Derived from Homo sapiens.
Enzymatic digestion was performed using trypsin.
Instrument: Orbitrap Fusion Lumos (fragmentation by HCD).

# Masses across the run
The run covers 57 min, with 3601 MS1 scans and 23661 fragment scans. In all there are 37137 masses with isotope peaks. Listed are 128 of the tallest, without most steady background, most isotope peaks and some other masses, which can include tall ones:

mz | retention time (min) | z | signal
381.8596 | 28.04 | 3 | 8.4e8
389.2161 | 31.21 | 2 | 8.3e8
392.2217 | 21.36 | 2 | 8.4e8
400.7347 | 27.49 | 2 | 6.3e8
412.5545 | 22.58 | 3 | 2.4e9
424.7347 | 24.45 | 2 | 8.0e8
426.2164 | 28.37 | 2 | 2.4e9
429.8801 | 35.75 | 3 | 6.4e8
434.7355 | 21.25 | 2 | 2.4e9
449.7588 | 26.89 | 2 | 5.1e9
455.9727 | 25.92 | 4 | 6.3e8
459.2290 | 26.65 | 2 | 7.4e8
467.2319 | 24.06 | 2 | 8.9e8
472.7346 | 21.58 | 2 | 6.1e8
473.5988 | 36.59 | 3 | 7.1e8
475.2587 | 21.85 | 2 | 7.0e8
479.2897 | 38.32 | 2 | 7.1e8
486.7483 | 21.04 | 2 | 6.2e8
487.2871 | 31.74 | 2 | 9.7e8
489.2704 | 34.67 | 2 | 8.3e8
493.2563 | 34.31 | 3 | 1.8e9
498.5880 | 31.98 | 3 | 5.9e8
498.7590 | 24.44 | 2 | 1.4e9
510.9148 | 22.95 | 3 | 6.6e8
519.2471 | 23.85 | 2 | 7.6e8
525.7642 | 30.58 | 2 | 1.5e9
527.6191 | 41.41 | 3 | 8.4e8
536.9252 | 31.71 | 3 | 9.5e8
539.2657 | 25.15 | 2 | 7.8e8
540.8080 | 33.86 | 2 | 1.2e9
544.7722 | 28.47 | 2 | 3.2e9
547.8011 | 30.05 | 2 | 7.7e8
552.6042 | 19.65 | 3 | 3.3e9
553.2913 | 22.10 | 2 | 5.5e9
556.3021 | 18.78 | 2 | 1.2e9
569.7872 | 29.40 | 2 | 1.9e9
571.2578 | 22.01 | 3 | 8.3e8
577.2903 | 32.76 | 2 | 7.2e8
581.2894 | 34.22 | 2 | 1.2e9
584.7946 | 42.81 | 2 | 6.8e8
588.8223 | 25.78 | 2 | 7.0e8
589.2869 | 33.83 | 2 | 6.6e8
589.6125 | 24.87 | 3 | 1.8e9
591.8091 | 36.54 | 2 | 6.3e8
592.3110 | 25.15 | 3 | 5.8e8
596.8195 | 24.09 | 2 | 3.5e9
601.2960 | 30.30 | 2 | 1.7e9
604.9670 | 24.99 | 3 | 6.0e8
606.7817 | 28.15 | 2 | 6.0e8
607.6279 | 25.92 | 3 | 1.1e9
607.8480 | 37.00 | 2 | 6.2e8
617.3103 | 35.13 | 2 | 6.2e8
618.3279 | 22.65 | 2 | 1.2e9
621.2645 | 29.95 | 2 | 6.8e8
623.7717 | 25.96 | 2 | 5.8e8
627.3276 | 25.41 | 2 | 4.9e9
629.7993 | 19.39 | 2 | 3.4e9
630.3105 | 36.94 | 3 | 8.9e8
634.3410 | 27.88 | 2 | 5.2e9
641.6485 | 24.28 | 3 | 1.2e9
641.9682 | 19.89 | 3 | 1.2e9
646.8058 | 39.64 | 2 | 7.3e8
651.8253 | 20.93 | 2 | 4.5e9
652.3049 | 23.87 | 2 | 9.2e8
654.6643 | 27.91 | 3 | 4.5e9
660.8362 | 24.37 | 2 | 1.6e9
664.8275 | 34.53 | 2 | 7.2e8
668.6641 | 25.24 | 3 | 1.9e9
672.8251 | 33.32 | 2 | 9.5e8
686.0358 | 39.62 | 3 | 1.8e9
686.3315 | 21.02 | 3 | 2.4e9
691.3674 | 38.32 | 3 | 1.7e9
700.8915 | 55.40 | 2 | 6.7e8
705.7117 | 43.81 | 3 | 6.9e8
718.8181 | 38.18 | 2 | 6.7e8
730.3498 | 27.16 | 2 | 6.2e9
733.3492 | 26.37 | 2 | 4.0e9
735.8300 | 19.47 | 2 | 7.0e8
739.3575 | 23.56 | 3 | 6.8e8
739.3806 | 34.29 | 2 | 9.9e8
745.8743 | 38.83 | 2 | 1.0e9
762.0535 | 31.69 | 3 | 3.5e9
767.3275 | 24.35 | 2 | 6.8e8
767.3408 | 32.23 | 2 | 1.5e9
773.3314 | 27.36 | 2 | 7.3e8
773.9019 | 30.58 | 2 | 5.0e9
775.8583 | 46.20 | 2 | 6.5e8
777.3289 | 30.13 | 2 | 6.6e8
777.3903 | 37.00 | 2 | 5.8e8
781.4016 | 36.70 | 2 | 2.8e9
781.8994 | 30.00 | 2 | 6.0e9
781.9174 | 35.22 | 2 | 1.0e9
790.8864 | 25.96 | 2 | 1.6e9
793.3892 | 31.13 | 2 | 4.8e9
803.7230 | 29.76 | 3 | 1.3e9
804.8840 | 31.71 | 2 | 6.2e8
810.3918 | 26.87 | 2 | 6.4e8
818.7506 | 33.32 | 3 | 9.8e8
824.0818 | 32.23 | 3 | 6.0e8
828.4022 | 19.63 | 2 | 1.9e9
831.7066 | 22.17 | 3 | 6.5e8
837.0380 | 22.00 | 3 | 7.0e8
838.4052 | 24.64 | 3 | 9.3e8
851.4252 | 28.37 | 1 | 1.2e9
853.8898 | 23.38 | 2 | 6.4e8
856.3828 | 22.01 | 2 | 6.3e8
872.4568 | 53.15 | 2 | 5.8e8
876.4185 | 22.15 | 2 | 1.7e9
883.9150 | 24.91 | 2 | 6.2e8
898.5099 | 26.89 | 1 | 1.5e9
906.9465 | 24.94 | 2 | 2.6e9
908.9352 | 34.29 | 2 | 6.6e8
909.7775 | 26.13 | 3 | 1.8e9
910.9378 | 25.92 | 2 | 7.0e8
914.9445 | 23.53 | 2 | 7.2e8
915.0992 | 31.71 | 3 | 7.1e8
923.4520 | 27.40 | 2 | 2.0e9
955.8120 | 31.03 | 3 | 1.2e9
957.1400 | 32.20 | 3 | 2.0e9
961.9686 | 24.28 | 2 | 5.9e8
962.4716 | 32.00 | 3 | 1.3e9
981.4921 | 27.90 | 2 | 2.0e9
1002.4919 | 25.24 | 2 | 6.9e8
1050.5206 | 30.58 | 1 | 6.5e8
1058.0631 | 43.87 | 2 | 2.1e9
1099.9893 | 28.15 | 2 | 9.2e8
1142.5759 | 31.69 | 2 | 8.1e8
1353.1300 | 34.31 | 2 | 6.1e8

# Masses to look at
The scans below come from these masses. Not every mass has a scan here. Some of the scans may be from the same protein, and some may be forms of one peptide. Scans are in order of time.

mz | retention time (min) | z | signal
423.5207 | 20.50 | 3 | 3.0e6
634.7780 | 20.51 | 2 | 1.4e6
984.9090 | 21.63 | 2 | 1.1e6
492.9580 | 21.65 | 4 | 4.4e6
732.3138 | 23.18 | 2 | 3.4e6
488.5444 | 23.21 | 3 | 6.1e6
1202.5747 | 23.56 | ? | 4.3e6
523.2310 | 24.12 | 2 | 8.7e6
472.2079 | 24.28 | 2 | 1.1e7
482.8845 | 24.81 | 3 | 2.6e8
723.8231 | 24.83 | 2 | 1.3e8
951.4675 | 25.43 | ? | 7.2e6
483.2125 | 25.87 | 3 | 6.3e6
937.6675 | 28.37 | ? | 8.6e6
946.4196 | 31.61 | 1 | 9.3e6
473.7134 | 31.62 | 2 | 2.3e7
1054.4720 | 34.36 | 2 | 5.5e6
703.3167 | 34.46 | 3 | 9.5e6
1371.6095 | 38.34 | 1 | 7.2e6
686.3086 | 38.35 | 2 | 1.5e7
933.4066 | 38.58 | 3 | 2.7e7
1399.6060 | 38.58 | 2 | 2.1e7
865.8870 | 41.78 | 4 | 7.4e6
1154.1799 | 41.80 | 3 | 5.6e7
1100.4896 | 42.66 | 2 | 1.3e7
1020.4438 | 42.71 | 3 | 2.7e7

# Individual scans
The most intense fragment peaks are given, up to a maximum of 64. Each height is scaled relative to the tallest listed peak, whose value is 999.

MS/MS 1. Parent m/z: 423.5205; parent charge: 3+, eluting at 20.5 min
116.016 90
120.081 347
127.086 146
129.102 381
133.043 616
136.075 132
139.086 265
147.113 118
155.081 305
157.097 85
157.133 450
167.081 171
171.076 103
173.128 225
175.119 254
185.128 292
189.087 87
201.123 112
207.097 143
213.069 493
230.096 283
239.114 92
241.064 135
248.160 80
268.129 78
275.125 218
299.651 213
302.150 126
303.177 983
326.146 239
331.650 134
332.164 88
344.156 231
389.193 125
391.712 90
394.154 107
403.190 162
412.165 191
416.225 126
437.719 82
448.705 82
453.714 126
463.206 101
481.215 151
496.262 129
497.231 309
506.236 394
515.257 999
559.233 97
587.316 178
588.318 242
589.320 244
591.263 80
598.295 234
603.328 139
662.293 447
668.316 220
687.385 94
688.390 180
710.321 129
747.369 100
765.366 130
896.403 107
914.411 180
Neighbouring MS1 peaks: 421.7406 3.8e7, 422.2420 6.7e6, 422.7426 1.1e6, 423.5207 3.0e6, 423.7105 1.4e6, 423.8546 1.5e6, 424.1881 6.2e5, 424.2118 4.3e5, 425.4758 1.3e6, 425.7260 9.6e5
Annotated peaks:
y2 +TS	207.097
y3 +H	344.156
y4 +H	481.215
y6 +TQ	710.321
y8 +GF	914.411
y9(2+) +P	506.236
b4	412.165
b5 +F	559.233
b8(2+) +TQH	463.206
y2-18	189.087
y3-18	326.146
y5-18	591.263
y8-18	896.403
y8-18(2+)	448.705
y9-18(2+)	497.231
b4-18	394.154
a1	133.043
a2	230.096
PGF internal	302.150
PGFTQH internal	668.316
Imm-F	120.081
Candidates, best first:
1) C(cam)PPGFTQHHTS (high, 99%)
Source protein: Fibrillin-1 (FBN1, P35555)

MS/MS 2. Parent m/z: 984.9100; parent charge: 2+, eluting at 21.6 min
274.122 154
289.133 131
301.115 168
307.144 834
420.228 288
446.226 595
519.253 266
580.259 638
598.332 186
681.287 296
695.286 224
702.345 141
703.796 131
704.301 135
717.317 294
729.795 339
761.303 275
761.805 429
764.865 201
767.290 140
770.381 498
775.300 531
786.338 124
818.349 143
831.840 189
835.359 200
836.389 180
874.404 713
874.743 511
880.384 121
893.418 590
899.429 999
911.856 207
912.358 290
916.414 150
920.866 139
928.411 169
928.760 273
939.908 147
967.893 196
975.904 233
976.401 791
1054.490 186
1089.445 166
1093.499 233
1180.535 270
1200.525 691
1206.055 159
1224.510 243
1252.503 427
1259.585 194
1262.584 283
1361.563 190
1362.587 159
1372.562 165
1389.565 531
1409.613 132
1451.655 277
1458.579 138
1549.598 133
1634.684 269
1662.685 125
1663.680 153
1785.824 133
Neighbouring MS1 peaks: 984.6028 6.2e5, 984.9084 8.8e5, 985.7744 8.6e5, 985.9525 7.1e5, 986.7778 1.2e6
Annotated peaks:
y2 +C(cam)K	307.144
y3 +I	420.228
y4 +C(cam)	580.259
y5 +H	717.317
y6 +Y	880.384
y9 +RGS	1180.535
y11 +ND	1409.613
b3 +NGE	301.115
b10	1089.445
b11 +Y	1252.503
b12 +H	1389.565
b12(2+)	695.286
b13 +C(cam)	1549.598
b13(2+)	775.300
b14 +I	1662.685
b14(2+)	831.840
b15(2+) +C(cam)	911.856
y2-18	289.133
a11	1224.510
a12	1361.563
a14	1634.684
prec-18(2+)	975.904
prec-17(2+)	976.401
b15(2+)+i	912.358
b14+i	1663.680
Candidates, best first:
1) NGEC(cam)VNDRGSYHC(cam)IC(cam)K (high, 99%)
Source protein: Fibrillin-1 (FBN1, P35555)

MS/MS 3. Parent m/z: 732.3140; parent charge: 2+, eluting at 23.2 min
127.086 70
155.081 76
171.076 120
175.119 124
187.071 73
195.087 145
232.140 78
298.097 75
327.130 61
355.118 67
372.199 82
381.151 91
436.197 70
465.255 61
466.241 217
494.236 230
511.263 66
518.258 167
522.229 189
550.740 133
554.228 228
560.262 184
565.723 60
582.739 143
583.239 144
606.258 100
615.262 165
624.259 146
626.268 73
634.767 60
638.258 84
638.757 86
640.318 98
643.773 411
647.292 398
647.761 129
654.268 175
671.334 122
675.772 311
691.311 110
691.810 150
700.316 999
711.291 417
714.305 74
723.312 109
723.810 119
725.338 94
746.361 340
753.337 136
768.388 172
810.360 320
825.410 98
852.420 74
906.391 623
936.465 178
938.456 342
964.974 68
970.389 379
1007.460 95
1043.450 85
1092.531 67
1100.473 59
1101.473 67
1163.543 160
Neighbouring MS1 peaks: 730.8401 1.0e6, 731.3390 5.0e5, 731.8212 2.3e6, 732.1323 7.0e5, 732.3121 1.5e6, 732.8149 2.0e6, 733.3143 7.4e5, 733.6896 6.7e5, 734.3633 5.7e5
Annotated peaks:
y1 +R	175.119
y2 +G	232.140
y4 +GM(ox)	436.197
y6 +GM	624.259
y7 +S	711.291
y8 +V	810.360
y9 +C(cam)	970.389
y10(2+) +H	554.228
y11(2+) +G	582.739
y13(2+) +GQ(deam)	675.772
b5	494.236
b6 +C(cam)	654.268
b7 +V	753.337
y4-64	372.199
y6-64	560.262
y7-64	647.292
y8-64	746.361
y9-64	906.391
y10-64	1043.450
y10-64(2+)	522.229
y11-64	1100.473
y11-64(2+)	550.740
y12-18(2+)	638.258
y13-64(2+)	643.773
a5	466.241
a6	626.268
a7	725.338
prec-64(2+)	700.316
prec-18(2+)	723.312
GHC(cam) internal	355.118
GQ(deam)GH internal	381.151
y11(2+)+i	583.239
y12-18(2+)+i	638.757
prec-18(2+)+i	723.810
y11-64+i	1101.473
Candidates, best first:
1) IGQ(deam)GHC(cam)VSGMGM(ox)GR (fairly high, 90%)
2) IGQ(deam)GHC(cam)VSGM(ox)GMGR (very low, 5%)
Positional isomers that this scan does not fully resolve.
Source protein: Fibrillin-1 (FBN1, P35555)

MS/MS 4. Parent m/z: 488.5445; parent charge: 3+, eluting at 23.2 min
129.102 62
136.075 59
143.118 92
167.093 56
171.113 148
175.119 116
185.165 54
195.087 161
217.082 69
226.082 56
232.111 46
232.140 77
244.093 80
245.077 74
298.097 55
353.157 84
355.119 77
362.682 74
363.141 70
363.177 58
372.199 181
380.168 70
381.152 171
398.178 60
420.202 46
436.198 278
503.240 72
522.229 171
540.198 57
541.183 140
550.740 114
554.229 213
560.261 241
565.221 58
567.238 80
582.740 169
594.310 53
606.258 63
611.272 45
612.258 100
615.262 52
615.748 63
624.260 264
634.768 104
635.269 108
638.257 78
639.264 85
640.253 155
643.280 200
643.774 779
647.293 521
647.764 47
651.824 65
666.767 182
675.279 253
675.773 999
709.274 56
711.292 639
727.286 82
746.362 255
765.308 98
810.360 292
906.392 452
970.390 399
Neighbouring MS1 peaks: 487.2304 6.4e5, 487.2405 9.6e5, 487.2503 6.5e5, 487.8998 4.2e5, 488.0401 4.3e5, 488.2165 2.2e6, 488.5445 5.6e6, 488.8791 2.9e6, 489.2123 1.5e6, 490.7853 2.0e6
The same neutral mass as scan 3, at another charge and at about the same time. The peaks in common include that scan's y4, y6, y7, y8, y9, y10(2+), y11(2+) and y13(2+).
Annotated peaks:
y1 +R	175.119
y2 +G	232.140
y4 +GM(ox)	436.198
y5 +M	567.238
y6 +G	624.260
y7 +S	711.292
y8 +V	810.360
y9 +C(cam)	970.390
y10(2+) +H	554.229
y11(2+) +G	582.740
y13(2+) +GQ(deam)	675.773
b2 +IG	171.113
y4-64	372.199
y5-64	503.240
y6-64	560.261
y7-64	647.293
y8-64	746.362
y9-64	906.392
y10-64(2+)	522.229
y11-64(2+)	550.740
y12-18(2+)	638.257
y13-64(2+)	643.774
y13-18(2+)	666.767
a2	143.118
GQ(deam)G internal	244.093
GHC(cam) internal	355.119
GQ(deam)GH internal	381.152
Candidates, best first:
1) IGQ(deam)GHC(cam)VSGMGM(ox)GR (low, 55%)
2) IGQ(deam)GHC(cam)VSGM(ox)GMGR (low, 45%)
Positional isomers that this scan does not fully resolve.
Source protein: Fibrillin-1 (FBN1, P35555)

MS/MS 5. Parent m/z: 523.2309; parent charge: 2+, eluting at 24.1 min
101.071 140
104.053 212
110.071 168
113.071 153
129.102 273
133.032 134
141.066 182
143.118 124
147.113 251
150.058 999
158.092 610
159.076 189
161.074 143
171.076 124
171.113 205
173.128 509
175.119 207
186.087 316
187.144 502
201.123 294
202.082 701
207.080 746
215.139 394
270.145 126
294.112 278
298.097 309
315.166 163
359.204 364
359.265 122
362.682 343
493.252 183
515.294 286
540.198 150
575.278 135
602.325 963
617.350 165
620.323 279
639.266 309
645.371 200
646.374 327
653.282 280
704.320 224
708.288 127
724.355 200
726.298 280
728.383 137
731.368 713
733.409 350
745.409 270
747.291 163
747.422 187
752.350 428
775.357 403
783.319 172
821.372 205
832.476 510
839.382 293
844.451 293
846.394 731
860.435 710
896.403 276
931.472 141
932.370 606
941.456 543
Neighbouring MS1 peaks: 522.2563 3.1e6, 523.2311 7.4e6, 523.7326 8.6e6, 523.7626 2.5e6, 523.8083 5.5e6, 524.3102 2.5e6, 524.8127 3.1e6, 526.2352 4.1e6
Annotated peaks:
y1 +M	150.058
y2 +G	207.080
y3 +S	294.112
y7	747.291
y9 +GQ	932.370
b2 +IG	171.113
b5 +QGH	493.252
b6 +C(cam)	653.282
b7 +V	752.350
b8 +S	839.382
b9 +G	896.403
b8-18	821.372
a2	143.118
a7	724.355
Imm-Q	101.071
Imm-M	104.053
Imm-H	110.071
Candidates, best first:
1) IGQGHC(cam)VSGM (high, 99%)
Source protein: Fibrillin-1 (FBN1, P35555)

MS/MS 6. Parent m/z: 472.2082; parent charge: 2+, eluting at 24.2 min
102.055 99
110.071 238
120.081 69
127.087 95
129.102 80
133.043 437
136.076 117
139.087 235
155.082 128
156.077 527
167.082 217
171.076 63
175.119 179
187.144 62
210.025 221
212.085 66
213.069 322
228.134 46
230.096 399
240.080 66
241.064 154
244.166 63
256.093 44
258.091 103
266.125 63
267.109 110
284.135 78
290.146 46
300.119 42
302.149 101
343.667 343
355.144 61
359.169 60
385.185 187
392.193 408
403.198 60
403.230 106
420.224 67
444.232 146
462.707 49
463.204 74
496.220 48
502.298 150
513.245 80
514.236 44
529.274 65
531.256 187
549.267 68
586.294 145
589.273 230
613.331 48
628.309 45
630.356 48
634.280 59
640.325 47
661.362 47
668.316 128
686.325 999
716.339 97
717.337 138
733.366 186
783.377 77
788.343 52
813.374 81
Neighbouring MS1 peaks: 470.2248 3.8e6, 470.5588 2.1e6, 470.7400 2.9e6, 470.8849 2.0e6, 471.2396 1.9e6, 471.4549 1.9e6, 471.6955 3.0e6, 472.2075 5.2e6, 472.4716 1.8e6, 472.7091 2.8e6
Against scan 1, the neutral mass is about 325.14 Da lighter. Moved by the same mass, divided by the ion's charge: scan 1's y4 to 156.077 (y1 here), y6 to 385.185 (y3 here), y8 to 589.273 (y5 here), y9(2+) to 343.667 (y6(2+) here).
Annotated peaks:
y1 +H	156.077
y2 +Q	284.135
y3 +T	385.185
y5 +GF	589.273
y6 +P	686.325
y6(2+)	343.667
y7 +P	783.377
y7(2+)	392.193
b2 +C(cam)P	258.091
b3 +P	355.144
b7	788.343
y2-18	266.125
y2-17	267.109
y4-18	514.236
y6-18	668.316
b2-18	240.080
a1	133.043
a2	230.096
prec-18(2+)	463.204
PG-28 internal	127.087
PG internal	155.082
PGF internal	302.149
PGFT internal	403.198
PGFTQ internal	531.256
PPGFTQ internal	628.309
Imm-H	110.071
Imm-F	120.081
Candidates, best first:
1) C(cam)PPGFTQH (high, 99%)
Source protein: Fibrillin-1 (FBN1, P35555) (or a close relative)

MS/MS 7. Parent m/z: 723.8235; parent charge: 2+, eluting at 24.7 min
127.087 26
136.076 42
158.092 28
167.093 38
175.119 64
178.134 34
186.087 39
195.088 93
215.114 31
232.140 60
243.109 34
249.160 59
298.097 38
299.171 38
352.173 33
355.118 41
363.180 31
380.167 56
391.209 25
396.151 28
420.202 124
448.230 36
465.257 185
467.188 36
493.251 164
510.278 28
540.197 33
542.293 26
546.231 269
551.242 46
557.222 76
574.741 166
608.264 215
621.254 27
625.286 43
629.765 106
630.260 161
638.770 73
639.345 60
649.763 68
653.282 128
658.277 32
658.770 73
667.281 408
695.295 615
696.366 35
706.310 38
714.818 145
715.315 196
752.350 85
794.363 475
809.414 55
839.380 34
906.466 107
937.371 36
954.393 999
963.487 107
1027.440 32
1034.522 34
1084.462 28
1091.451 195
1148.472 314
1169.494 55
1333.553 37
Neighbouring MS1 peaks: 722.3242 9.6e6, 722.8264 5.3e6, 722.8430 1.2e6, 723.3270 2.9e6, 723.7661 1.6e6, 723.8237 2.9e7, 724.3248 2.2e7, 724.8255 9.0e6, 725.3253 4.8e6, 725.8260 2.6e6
Relative to scan 5, this peptide measures about 401.19 Da heavier. The peaks in common include that scan's b5, b6, b7 and b8. Shifted by that mass: scan 5's y1 to 551.242 (y5 here), y2 to 608.264 (y6 here), y3 to 695.295 (y7 here), y7 to 1148.472 (y11 here), y9 to 1333.553 (y13 here).
Annotated peaks:
y1 +R	175.119
y2 +G	232.140
y3 +M	363.180
y4 +G	420.202
y5 +M	551.242
y6 +G	608.264
y7 +S	695.295
y8 +V	794.363
y9 +C(cam)	954.393
y10 +H	1091.451
y10(2+)	546.231
y11 +G	1148.472
y11(2+)	574.741
y12(2+) +Q	638.770
y13 +G	1333.553
y13(2+)	667.281
b3 +IGQ	299.171
b5 +GH	493.251
b6 +C(cam)	653.282
b7 +V	752.350
b8 +S	839.380
b10 +GM	1027.440
b11 +G	1084.462
y1-17	158.092
y2-17	215.114
y9-17	937.371
y12-18(2+)	629.765
y12-17(2+)	630.260
y13-18(2+)	658.277
y13-17(2+)	658.770
a5	465.257
a6	625.286
prec-18(2+)	714.818
prec-17(2+)	715.315
GH-28 internal	167.093
GQ internal	186.087
GH internal	195.088
GQG internal	243.109
HC(cam) internal	298.097
GHC(cam) internal	355.118
GQGH internal	380.167
Candidates, best first:
1) IGQGHC(cam)VSGMGMGR (high, 99%)
Source protein: Fibrillin-1 (FBN1, P35555)

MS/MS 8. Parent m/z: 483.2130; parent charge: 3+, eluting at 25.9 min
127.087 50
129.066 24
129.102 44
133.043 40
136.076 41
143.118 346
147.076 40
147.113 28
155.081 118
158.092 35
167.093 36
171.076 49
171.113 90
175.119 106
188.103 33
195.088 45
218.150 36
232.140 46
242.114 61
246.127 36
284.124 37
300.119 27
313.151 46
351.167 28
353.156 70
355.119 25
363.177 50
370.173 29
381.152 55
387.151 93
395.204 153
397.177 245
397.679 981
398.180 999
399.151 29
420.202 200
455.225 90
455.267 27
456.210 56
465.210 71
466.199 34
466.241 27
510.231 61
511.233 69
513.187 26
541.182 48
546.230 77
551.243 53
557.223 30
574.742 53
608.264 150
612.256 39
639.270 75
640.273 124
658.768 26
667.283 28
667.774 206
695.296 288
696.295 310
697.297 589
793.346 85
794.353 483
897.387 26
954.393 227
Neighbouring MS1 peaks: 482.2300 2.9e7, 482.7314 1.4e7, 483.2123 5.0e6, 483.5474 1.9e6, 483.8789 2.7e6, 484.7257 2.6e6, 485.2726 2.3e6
Compared with scan 7, the neutral mass is about 0.98 Da heavier. Recurring here: scan 7's y3, y4, y5, y6, y7, y9, y10(2+) and y11(2+). Shifted by that mass, divided by the ion's charge: scan 7's y13(2+) to 667.774.
Annotated peaks:
y1 +R	175.119
y2 +G	232.140
y3 +M	363.177
y4 +G	420.202
y5 +M	551.243
y6 +G	608.264
y7 +S	695.296
y9 +C(cam)V	954.393
y10(2+) +H	546.230
y11(2+) +G	574.742
y13(2+) +GQ(deam)	667.774
b2 +IG	171.113
b9	897.387
y1-17	158.092
y13-18(2+)	658.768
a2	143.118
GH-28 internal	167.093
GH internal	195.088
GHC(cam) internal	355.119
GQ(deam)GH internal	381.152
Imm-C(cam)	133.043
Candidates, best first:
1) IGQ(deam)GHC(cam)VSGMGMGR (high, 99%)
Source protein: Fibrillin-1 (FBN1, P35555)

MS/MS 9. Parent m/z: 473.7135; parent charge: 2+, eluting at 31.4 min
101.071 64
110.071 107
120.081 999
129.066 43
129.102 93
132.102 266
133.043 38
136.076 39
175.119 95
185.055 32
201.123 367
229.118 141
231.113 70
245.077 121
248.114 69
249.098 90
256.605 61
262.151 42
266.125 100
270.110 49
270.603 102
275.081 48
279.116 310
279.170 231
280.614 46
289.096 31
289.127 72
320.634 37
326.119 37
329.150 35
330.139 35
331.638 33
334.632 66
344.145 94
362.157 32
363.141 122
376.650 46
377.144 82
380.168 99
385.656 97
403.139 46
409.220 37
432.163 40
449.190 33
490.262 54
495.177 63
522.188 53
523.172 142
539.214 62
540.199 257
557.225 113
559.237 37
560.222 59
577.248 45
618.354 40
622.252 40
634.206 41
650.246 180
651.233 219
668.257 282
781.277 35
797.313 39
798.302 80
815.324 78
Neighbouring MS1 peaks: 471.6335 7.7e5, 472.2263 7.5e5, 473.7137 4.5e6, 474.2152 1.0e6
Annotated peaks:
y1 +L	132.102
y2 +F	279.170
b2 +QH	266.125
b3 +N	380.168
b4 +C(cam)	540.199
b4(2+)	270.603
b5 +Q	668.257
b5(2+)	334.632
b6 +F	815.324
b2-18	248.114
b2-17	249.098
b3-18	362.157
b3-17	363.141
b4-18	522.188
b4-17	523.172
b5-18	650.246
b5-17	651.233
b5-17(2+)	326.119
b6-18	797.313
b6-17	798.302
a1	101.071
NC(cam) internal	275.081
C(cam)Q internal	289.096
NC(cam)Q internal	403.139
Imm-H	110.071
Imm-F	120.081
Imm-C(cam)	133.043
Candidates, best first:
1) QHNC(cam)QFL (high, 98%)
Source protein: Fibrillin-1 (FBN1, P35555) (or a close relative)

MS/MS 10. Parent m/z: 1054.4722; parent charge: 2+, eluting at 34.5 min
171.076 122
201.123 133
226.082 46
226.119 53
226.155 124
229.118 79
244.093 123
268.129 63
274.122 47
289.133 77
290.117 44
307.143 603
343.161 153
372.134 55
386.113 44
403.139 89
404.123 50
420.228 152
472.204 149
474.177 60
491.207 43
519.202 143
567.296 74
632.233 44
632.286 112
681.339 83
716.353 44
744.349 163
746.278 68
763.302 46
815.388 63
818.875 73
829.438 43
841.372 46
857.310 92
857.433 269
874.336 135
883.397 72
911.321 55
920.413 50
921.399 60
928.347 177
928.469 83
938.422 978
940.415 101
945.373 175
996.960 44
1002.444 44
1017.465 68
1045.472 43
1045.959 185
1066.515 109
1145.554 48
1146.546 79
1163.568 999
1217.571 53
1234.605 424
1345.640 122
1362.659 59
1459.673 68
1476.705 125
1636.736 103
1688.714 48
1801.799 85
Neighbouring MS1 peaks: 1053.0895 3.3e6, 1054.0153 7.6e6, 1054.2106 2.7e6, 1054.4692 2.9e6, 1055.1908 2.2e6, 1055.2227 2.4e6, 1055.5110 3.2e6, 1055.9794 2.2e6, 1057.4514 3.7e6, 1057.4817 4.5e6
Annotated peaks:
y2 +C(cam)K	307.143
y3 +I	420.228
y4 +F	567.296
y5 +N	681.339
y6 +C(cam)	841.372
y7 +P	938.422
y8 +K	1066.515
y9 +P	1163.568
y10 +A	1234.605
y11 +Q	1362.659
y12 +N	1476.705
y13 +C(cam)	1636.736
y13(2+)	818.875
y14(2+) +E	883.397
y15(2+) +N	940.415
y16(2+) +L	996.960
b2 +DL	229.118
b3 +N	343.161
b4 +E	472.204
b5 +C(cam)	632.233
b6 +N	746.278
b7 +Q	874.336
b8 +A	945.373
b14	1688.714
b15 +I	1801.799
y2-18	289.133
y2-17	290.117
y7-17	921.399
y9-17	1146.546
y10-17	1217.571
y11-17	1345.640
y12-17	1459.673
b7-17	857.310
b8-17	928.347
a2	201.123
prec-18(2+)	1045.472
prec-17(2+)	1045.959
NE-18 internal	226.082
PK internal	226.155
NE internal	244.093
IC(cam) internal	274.122
PC(cam)N internal	372.134
NEC(cam)-18 internal	386.113
C(cam)NQ internal	403.139
NEC(cam) internal	404.123
C(cam)NQA internal	474.177
PC(cam)NF internal	519.202
PC(cam)NFI internal	632.286
PKPC(cam)NF internal	744.349
Candidates, best first:
1) DLNEC(cam)NQAPKPC(cam)NFIC(cam)K (high, 99%)
Source protein: Fibrillin-1 (FBN1, P35555)

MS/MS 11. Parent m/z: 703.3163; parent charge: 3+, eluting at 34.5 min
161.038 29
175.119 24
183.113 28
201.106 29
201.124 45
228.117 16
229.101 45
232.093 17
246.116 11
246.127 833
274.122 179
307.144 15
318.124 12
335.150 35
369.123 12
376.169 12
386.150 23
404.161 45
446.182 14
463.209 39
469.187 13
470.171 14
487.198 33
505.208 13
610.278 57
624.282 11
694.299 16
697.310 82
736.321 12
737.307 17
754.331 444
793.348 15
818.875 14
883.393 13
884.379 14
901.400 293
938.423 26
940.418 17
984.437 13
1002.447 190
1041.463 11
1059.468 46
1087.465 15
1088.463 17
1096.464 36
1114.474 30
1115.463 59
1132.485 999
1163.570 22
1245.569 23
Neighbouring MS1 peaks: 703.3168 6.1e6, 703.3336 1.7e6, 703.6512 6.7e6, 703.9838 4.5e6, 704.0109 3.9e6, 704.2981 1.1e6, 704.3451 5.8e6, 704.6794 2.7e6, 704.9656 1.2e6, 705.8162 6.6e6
Same neutral mass as scan 10, in a different charge state and at about the same time. The peaks in common include scan 10's y2, y7, y9, y13(2+), y14(2+) and y15(2+).
Annotated peaks:
y2 +C(cam)K	307.144
y7	938.423
y9 +PK	1163.570
y13(2+)	818.875
y14(2+) +E	883.393
y15(2+) +N	940.418
b15(2+)	901.400
a2	201.124
prec-18(3+)	697.310
Candidates, best first:
1) DLNEC(cam)NQAPKPC(cam)NFIC(cam)K (fairly high, 85%)
Source protein: Fibrillin-1 (FBN1, P35555)

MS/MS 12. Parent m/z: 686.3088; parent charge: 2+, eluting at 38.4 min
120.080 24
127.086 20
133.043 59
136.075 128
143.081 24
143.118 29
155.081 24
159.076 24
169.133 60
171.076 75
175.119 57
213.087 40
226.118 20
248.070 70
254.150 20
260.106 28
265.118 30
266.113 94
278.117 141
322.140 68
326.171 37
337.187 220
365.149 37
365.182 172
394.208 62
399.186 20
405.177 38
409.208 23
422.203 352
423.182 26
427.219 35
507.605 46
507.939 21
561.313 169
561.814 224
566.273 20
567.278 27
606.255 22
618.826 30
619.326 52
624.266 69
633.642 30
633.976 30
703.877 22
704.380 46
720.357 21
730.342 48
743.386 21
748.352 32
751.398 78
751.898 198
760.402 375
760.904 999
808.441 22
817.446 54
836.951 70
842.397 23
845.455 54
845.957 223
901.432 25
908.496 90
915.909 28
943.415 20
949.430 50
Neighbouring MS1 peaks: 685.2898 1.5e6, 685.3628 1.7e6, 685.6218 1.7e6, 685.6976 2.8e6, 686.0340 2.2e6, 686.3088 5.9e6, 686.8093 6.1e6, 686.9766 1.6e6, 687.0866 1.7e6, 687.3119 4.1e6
Annotated peaks:
y2 +C(cam)V	278.117
y3 +S	365.149
y6 +TGT	624.266
y9 +PDI	949.430
b2 +TG	159.076
b3 +Y	322.140
b7	748.352
y2-18	260.106
y6-18	606.255
b4-18	405.177
b7-18	730.342
a7	720.357
Imm-C(cam)	133.043
Imm-Y	136.075
Candidates, best first:
1) TGYTPDITGTSC(cam)V (fairly high, 90%)
Source protein: Fibrillin-1 (FBN1, P35555)

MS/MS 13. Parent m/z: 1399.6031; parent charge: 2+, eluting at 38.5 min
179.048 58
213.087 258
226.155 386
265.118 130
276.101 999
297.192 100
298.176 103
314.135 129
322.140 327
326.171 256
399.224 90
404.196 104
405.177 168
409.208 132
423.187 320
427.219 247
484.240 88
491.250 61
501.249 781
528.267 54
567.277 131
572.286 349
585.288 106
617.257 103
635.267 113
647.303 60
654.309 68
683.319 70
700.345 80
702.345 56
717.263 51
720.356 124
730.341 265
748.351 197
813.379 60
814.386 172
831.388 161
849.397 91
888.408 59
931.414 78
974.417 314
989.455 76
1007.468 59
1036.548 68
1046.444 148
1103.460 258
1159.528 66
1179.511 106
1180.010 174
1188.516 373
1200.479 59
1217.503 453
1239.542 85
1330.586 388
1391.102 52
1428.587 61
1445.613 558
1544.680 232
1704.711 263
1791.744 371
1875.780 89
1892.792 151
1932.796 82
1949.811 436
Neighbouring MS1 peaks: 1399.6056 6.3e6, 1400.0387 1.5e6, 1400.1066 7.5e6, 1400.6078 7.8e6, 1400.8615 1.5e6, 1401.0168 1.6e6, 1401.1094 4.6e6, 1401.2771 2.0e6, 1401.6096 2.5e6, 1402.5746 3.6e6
Compared with scan 12, the neutral mass is about 1426.59 Da heavier. Recurring here: that scan's b3 and b7. Moved by the same mass: that scan's y2 to 1704.711 (y14 here), y3 to 1791.744 (y15 here).
Annotated peaks:
y1 +C(cam)	179.048
y2 +P	276.101
y3 +K	404.196
y4 +P	501.249
y5 +A	572.286
y6 +Q	700.345
y7 +N	814.386
y8 +C(cam)	974.417
y9 +E	1103.460
y10 +N	1217.503
y11 +L	1330.586
y12 +D	1445.613
y13 +V	1544.680
y14 +C(cam)	1704.711
y15 +S	1791.744
y16 +T	1892.792
y17 +G	1949.811
y21(2+)	1188.516
b3 +TGY	322.140
b4 +T	423.187
b6 +PD	635.267
b7 +I	748.351
b8 +T	849.397
b10 +GT	1007.468
y6-17	683.319
y10-17	1200.479
y12-17	1428.587
y16-17	1875.780
y17-17	1932.796
y21-18(2+)	1179.511
y21-17(2+)	1180.010
b4-18	405.177
b6-18	617.257
b7-18	730.341
b8-18	831.388
b9-18	888.408
b10-18	989.455
a7	720.356
prec-17(2+)	1391.102
PD internal	213.087
PK internal	226.155
YT internal	265.118
APK internal	297.192
TPD internal	314.135
PDI internal	326.171
TPDI internal	427.219
PDITG internal	484.240
PDITGT internal	585.288
Candidates, best first:
1) TGYTPDITGTSC(cam)VDLNEC(cam)NQAPKPC(cam) (high, 99%)
Source protein: Fibrillin-1 (FBN1, P35555)

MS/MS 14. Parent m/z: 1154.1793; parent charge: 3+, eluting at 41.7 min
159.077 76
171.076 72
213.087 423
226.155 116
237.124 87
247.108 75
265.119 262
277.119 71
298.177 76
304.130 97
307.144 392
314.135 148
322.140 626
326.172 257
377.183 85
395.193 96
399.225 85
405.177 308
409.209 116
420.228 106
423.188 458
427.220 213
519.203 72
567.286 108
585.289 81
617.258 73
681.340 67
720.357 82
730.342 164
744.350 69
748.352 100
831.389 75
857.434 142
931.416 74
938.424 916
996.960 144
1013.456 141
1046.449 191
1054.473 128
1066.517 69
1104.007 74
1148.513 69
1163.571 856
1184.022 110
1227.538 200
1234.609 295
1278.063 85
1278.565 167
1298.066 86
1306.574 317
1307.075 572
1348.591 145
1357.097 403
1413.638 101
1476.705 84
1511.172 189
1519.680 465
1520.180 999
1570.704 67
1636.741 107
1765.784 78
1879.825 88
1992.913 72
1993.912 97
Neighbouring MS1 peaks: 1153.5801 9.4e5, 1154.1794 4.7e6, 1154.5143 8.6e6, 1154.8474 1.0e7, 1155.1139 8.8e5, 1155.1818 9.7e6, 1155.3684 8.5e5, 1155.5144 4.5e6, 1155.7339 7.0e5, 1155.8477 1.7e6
Against scan 13, this peptide measures about 662.32 Da heavier. The peaks in common include scan 13's b3, b4 and b7. Moved by the same mass: scan 13's y2 to 938.424 (y7 here), y3 to 1066.517 (y8 here), y4 to 1163.571 (y9 here), y5 to 1234.609 (y10 here), y7 to 1476.705 (y12 here).
Annotated peaks:
y2 +C(cam)K	307.144
y3 +I	420.228
y5 +NF	681.340
y7 +PC(cam)	938.424
y8 +K	1066.517
y9 +P	1163.571
y10 +A	1234.609
y12 +NQ	1476.705
y13 +C(cam)	1636.741
y14 +E	1765.784
y15 +N	1879.825
y16 +L	1992.913
y16(2+)	996.960
y17(2+) +D	1054.473
y18(2+) +V	1104.007
y19(2+) +C(cam)	1184.022
y20(2+) +S	1227.538
y21(2+) +T	1278.063
y22(2+) +G	1306.574
y23(2+) +T	1357.097
y24(2+) +I	1413.638
y26(2+) +PD	1519.680
b2 +TG	159.077
b3 +Y	322.140
b4 +T	423.188
b7 +PDI	748.352
y15-18(2+)	931.416
y22-17(2+)	1298.066
y23-17(2+)	1348.591
y26-17(2+)	1511.172
b3-18	304.130
b4-18	405.177
b6-18	617.258
b7-18	730.342
b8-18	831.389
a4	395.193
a7	720.357
prec-17(3+)	1148.513
PD internal	213.087
PK internal	226.155
YT-28 internal	237.124
YT-18 internal	247.108
YT internal	265.119
TPD internal	314.135
PDI internal	326.172
TPDI internal	427.220
PC(cam)NF internal	519.203
PDITGT internal	585.289
PKPC(cam)NF internal	744.350
y21(2+)+i	1278.565
y22(2+)+i	1307.075
y26(2+)+i	1520.180
y16+i	1993.912
Candidates, best first:
1) TGYTPDITGTSC(cam)VDLNEC(cam)NQAPKPC(cam)NFIC(cam)K (high, 99%)
Source protein: Fibrillin-1 (FBN1, P35555)

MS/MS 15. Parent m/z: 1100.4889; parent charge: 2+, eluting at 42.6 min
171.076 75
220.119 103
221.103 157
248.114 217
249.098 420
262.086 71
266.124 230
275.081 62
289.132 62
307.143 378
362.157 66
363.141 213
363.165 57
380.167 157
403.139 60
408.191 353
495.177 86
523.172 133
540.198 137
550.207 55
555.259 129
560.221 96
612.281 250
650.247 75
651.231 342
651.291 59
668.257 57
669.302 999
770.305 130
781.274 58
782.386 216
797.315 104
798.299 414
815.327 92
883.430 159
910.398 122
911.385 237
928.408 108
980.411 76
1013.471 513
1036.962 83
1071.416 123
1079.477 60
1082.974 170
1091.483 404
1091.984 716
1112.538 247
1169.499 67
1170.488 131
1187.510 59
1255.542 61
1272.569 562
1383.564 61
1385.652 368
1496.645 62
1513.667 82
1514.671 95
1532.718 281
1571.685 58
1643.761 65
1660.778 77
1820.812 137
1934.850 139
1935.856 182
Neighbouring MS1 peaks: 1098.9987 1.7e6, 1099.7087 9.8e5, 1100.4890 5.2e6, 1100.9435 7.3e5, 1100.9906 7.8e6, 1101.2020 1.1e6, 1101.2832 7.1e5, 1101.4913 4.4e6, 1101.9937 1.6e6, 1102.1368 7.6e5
Annotated peaks: no ion series assigned
Candidates, best first: no peptide assigned

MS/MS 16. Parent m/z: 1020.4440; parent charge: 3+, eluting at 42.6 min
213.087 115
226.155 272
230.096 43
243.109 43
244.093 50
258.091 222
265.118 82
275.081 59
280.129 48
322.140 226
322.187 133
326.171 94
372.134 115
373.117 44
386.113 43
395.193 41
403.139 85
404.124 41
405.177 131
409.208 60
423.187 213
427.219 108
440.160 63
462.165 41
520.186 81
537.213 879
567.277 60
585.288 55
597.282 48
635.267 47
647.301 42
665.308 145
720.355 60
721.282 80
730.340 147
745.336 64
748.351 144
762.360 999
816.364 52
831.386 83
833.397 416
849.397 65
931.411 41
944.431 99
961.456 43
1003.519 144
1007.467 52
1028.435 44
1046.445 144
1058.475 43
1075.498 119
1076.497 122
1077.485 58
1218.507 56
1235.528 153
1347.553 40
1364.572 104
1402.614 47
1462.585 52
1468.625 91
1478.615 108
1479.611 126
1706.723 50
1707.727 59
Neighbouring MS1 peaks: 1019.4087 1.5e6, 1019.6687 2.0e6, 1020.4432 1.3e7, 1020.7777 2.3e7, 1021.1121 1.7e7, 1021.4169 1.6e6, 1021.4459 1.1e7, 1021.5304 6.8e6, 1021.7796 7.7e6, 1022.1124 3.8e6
Against scan 13, this peptide measures about 261.12 Da heavier. Shared peaks include that scan's b3, b4, b6, b7, b8 and b10. Shifted by that mass: scan 13's y1 to 440.160 (y3 here), y2 to 537.213 (y4 here), y3 to 665.308 (y5 here), y4 to 762.360 (y6 here), y5 to 833.397 (y7 here).
Annotated peaks:
y2 +NF	280.129
y3 +C(cam)	440.160
y4 +P	537.213
y5 +K	665.308
y6 +P	762.360
y7 +A	833.397
y8 +Q	961.456
y9 +N	1075.498
y10 +C(cam)	1235.528
y11 +E	1364.572
y12 +N	1478.615
y14 +DL	1706.723
b3 +TGY	322.140
b4 +T	423.187
b6 +PD	635.267
b7 +I	748.351
b8 +T	849.397
b10 +GT	1007.467
b14	1468.625
y4-17	520.186
y6-17	745.336
y7-17	816.364
y8-17	944.431
y9-17	1058.475
y10-17	1218.507
y11-17	1347.553
b4-18	405.177
b7-18	730.340
b8-18	831.386
b11-18	1076.497
a4	395.193
a7	720.355
PD internal	213.087
PK internal	226.155
PC(cam)-28 internal	230.096
NQ internal	243.109
NE internal	244.093
PC(cam) internal	258.091
YT internal	265.118
C(cam)N internal	275.081
PDI internal	326.171
PC(cam)N internal	372.134
NEC(cam)-18 internal	386.113
C(cam)NQ internal	403.139
NEC(cam) internal	404.124
TPDI internal	427.219
SC(cam)VD internal	462.165
PDITGT internal	585.288
PKPC(cam)N internal	597.282
y12+i	1479.611
y14+i	1707.727
Candidates, best first:
1) TGYTPDITGTSC(cam)VDLNEC(cam)NQAPKPC(cam)NF (high, 99%)
Source protein: Fibrillin-1 (FBN1, P35555)

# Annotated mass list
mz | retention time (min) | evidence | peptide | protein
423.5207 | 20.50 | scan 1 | C(cam)PPGFTQHHTS | FBN1
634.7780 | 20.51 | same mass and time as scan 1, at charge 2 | C(cam)PPGFTQHHTS | FBN1
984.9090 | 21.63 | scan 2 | NGEC(cam)VNDRGSYHC(cam)IC(cam)K | FBN1
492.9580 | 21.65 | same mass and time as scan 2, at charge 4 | NGEC(cam)VNDRGSYHC(cam)IC(cam)K | FBN1
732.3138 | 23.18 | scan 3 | IGQ(deam)GHC(cam)VSGMGM(ox)GR (site uncertain) | FBN1
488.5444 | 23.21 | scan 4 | IGQ(deam)GHC(cam)VSGMGM(ox)GR (site uncertain) | FBN1
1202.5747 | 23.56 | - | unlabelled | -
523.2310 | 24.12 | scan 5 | IGQGHC(cam)VSGM | FBN1
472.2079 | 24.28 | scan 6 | C(cam)PPGFTQH | FBN1 (or a close relative)
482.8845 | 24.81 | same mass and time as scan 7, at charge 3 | IGQGHC(cam)VSGMGMGR | FBN1
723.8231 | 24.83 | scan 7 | IGQGHC(cam)VSGMGMGR | FBN1
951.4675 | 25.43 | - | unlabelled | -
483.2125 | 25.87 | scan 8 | IGQ(deam)GHC(cam)VSGMGMGR | FBN1
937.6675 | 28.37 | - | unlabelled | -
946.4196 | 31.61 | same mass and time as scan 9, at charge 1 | QHNC(cam)QFL | FBN1 (or a close relative)
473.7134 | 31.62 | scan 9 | QHNC(cam)QFL | FBN1 (or a close relative)
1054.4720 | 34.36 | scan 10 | DLNEC(cam)NQAPKPC(cam)NFIC(cam)K | FBN1
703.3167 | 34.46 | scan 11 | DLNEC(cam)NQAPKPC(cam)NFIC(cam)K | FBN1
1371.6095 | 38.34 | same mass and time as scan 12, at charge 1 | TGYTPDITGTSC(cam)V | FBN1
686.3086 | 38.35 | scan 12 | TGYTPDITGTSC(cam)V | FBN1
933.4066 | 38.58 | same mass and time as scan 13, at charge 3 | TGYTPDITGTSC(cam)VDLNEC(cam)NQAPKPC(cam) | FBN1
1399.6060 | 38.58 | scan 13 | TGYTPDITGTSC(cam)VDLNEC(cam)NQAPKPC(cam) | FBN1
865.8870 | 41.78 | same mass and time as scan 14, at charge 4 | TGYTPDITGTSC(cam)VDLNEC(cam)NQAPKPC(cam)NFIC(cam)K | FBN1
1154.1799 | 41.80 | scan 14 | TGYTPDITGTSC(cam)VDLNEC(cam)NQAPKPC(cam)NFIC(cam)K | FBN1
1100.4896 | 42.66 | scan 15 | unlabelled | -
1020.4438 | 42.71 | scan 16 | TGYTPDITGTSC(cam)VDLNEC(cam)NQAPKPC(cam)NF | FBN1

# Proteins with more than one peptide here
- Scans 1, 2, 3, 4, 5, 6, 7, 8, 9, 10, 11, 12, 13, 14 and 16: 11 peptides of Fibrillin-1 (FBN1, P35555). These scans cover residues 2415-2460, 2493-2499, 2511-2521 and 2681-2694 of its 2871 residues. 2 of the peptides could also come from a close relative.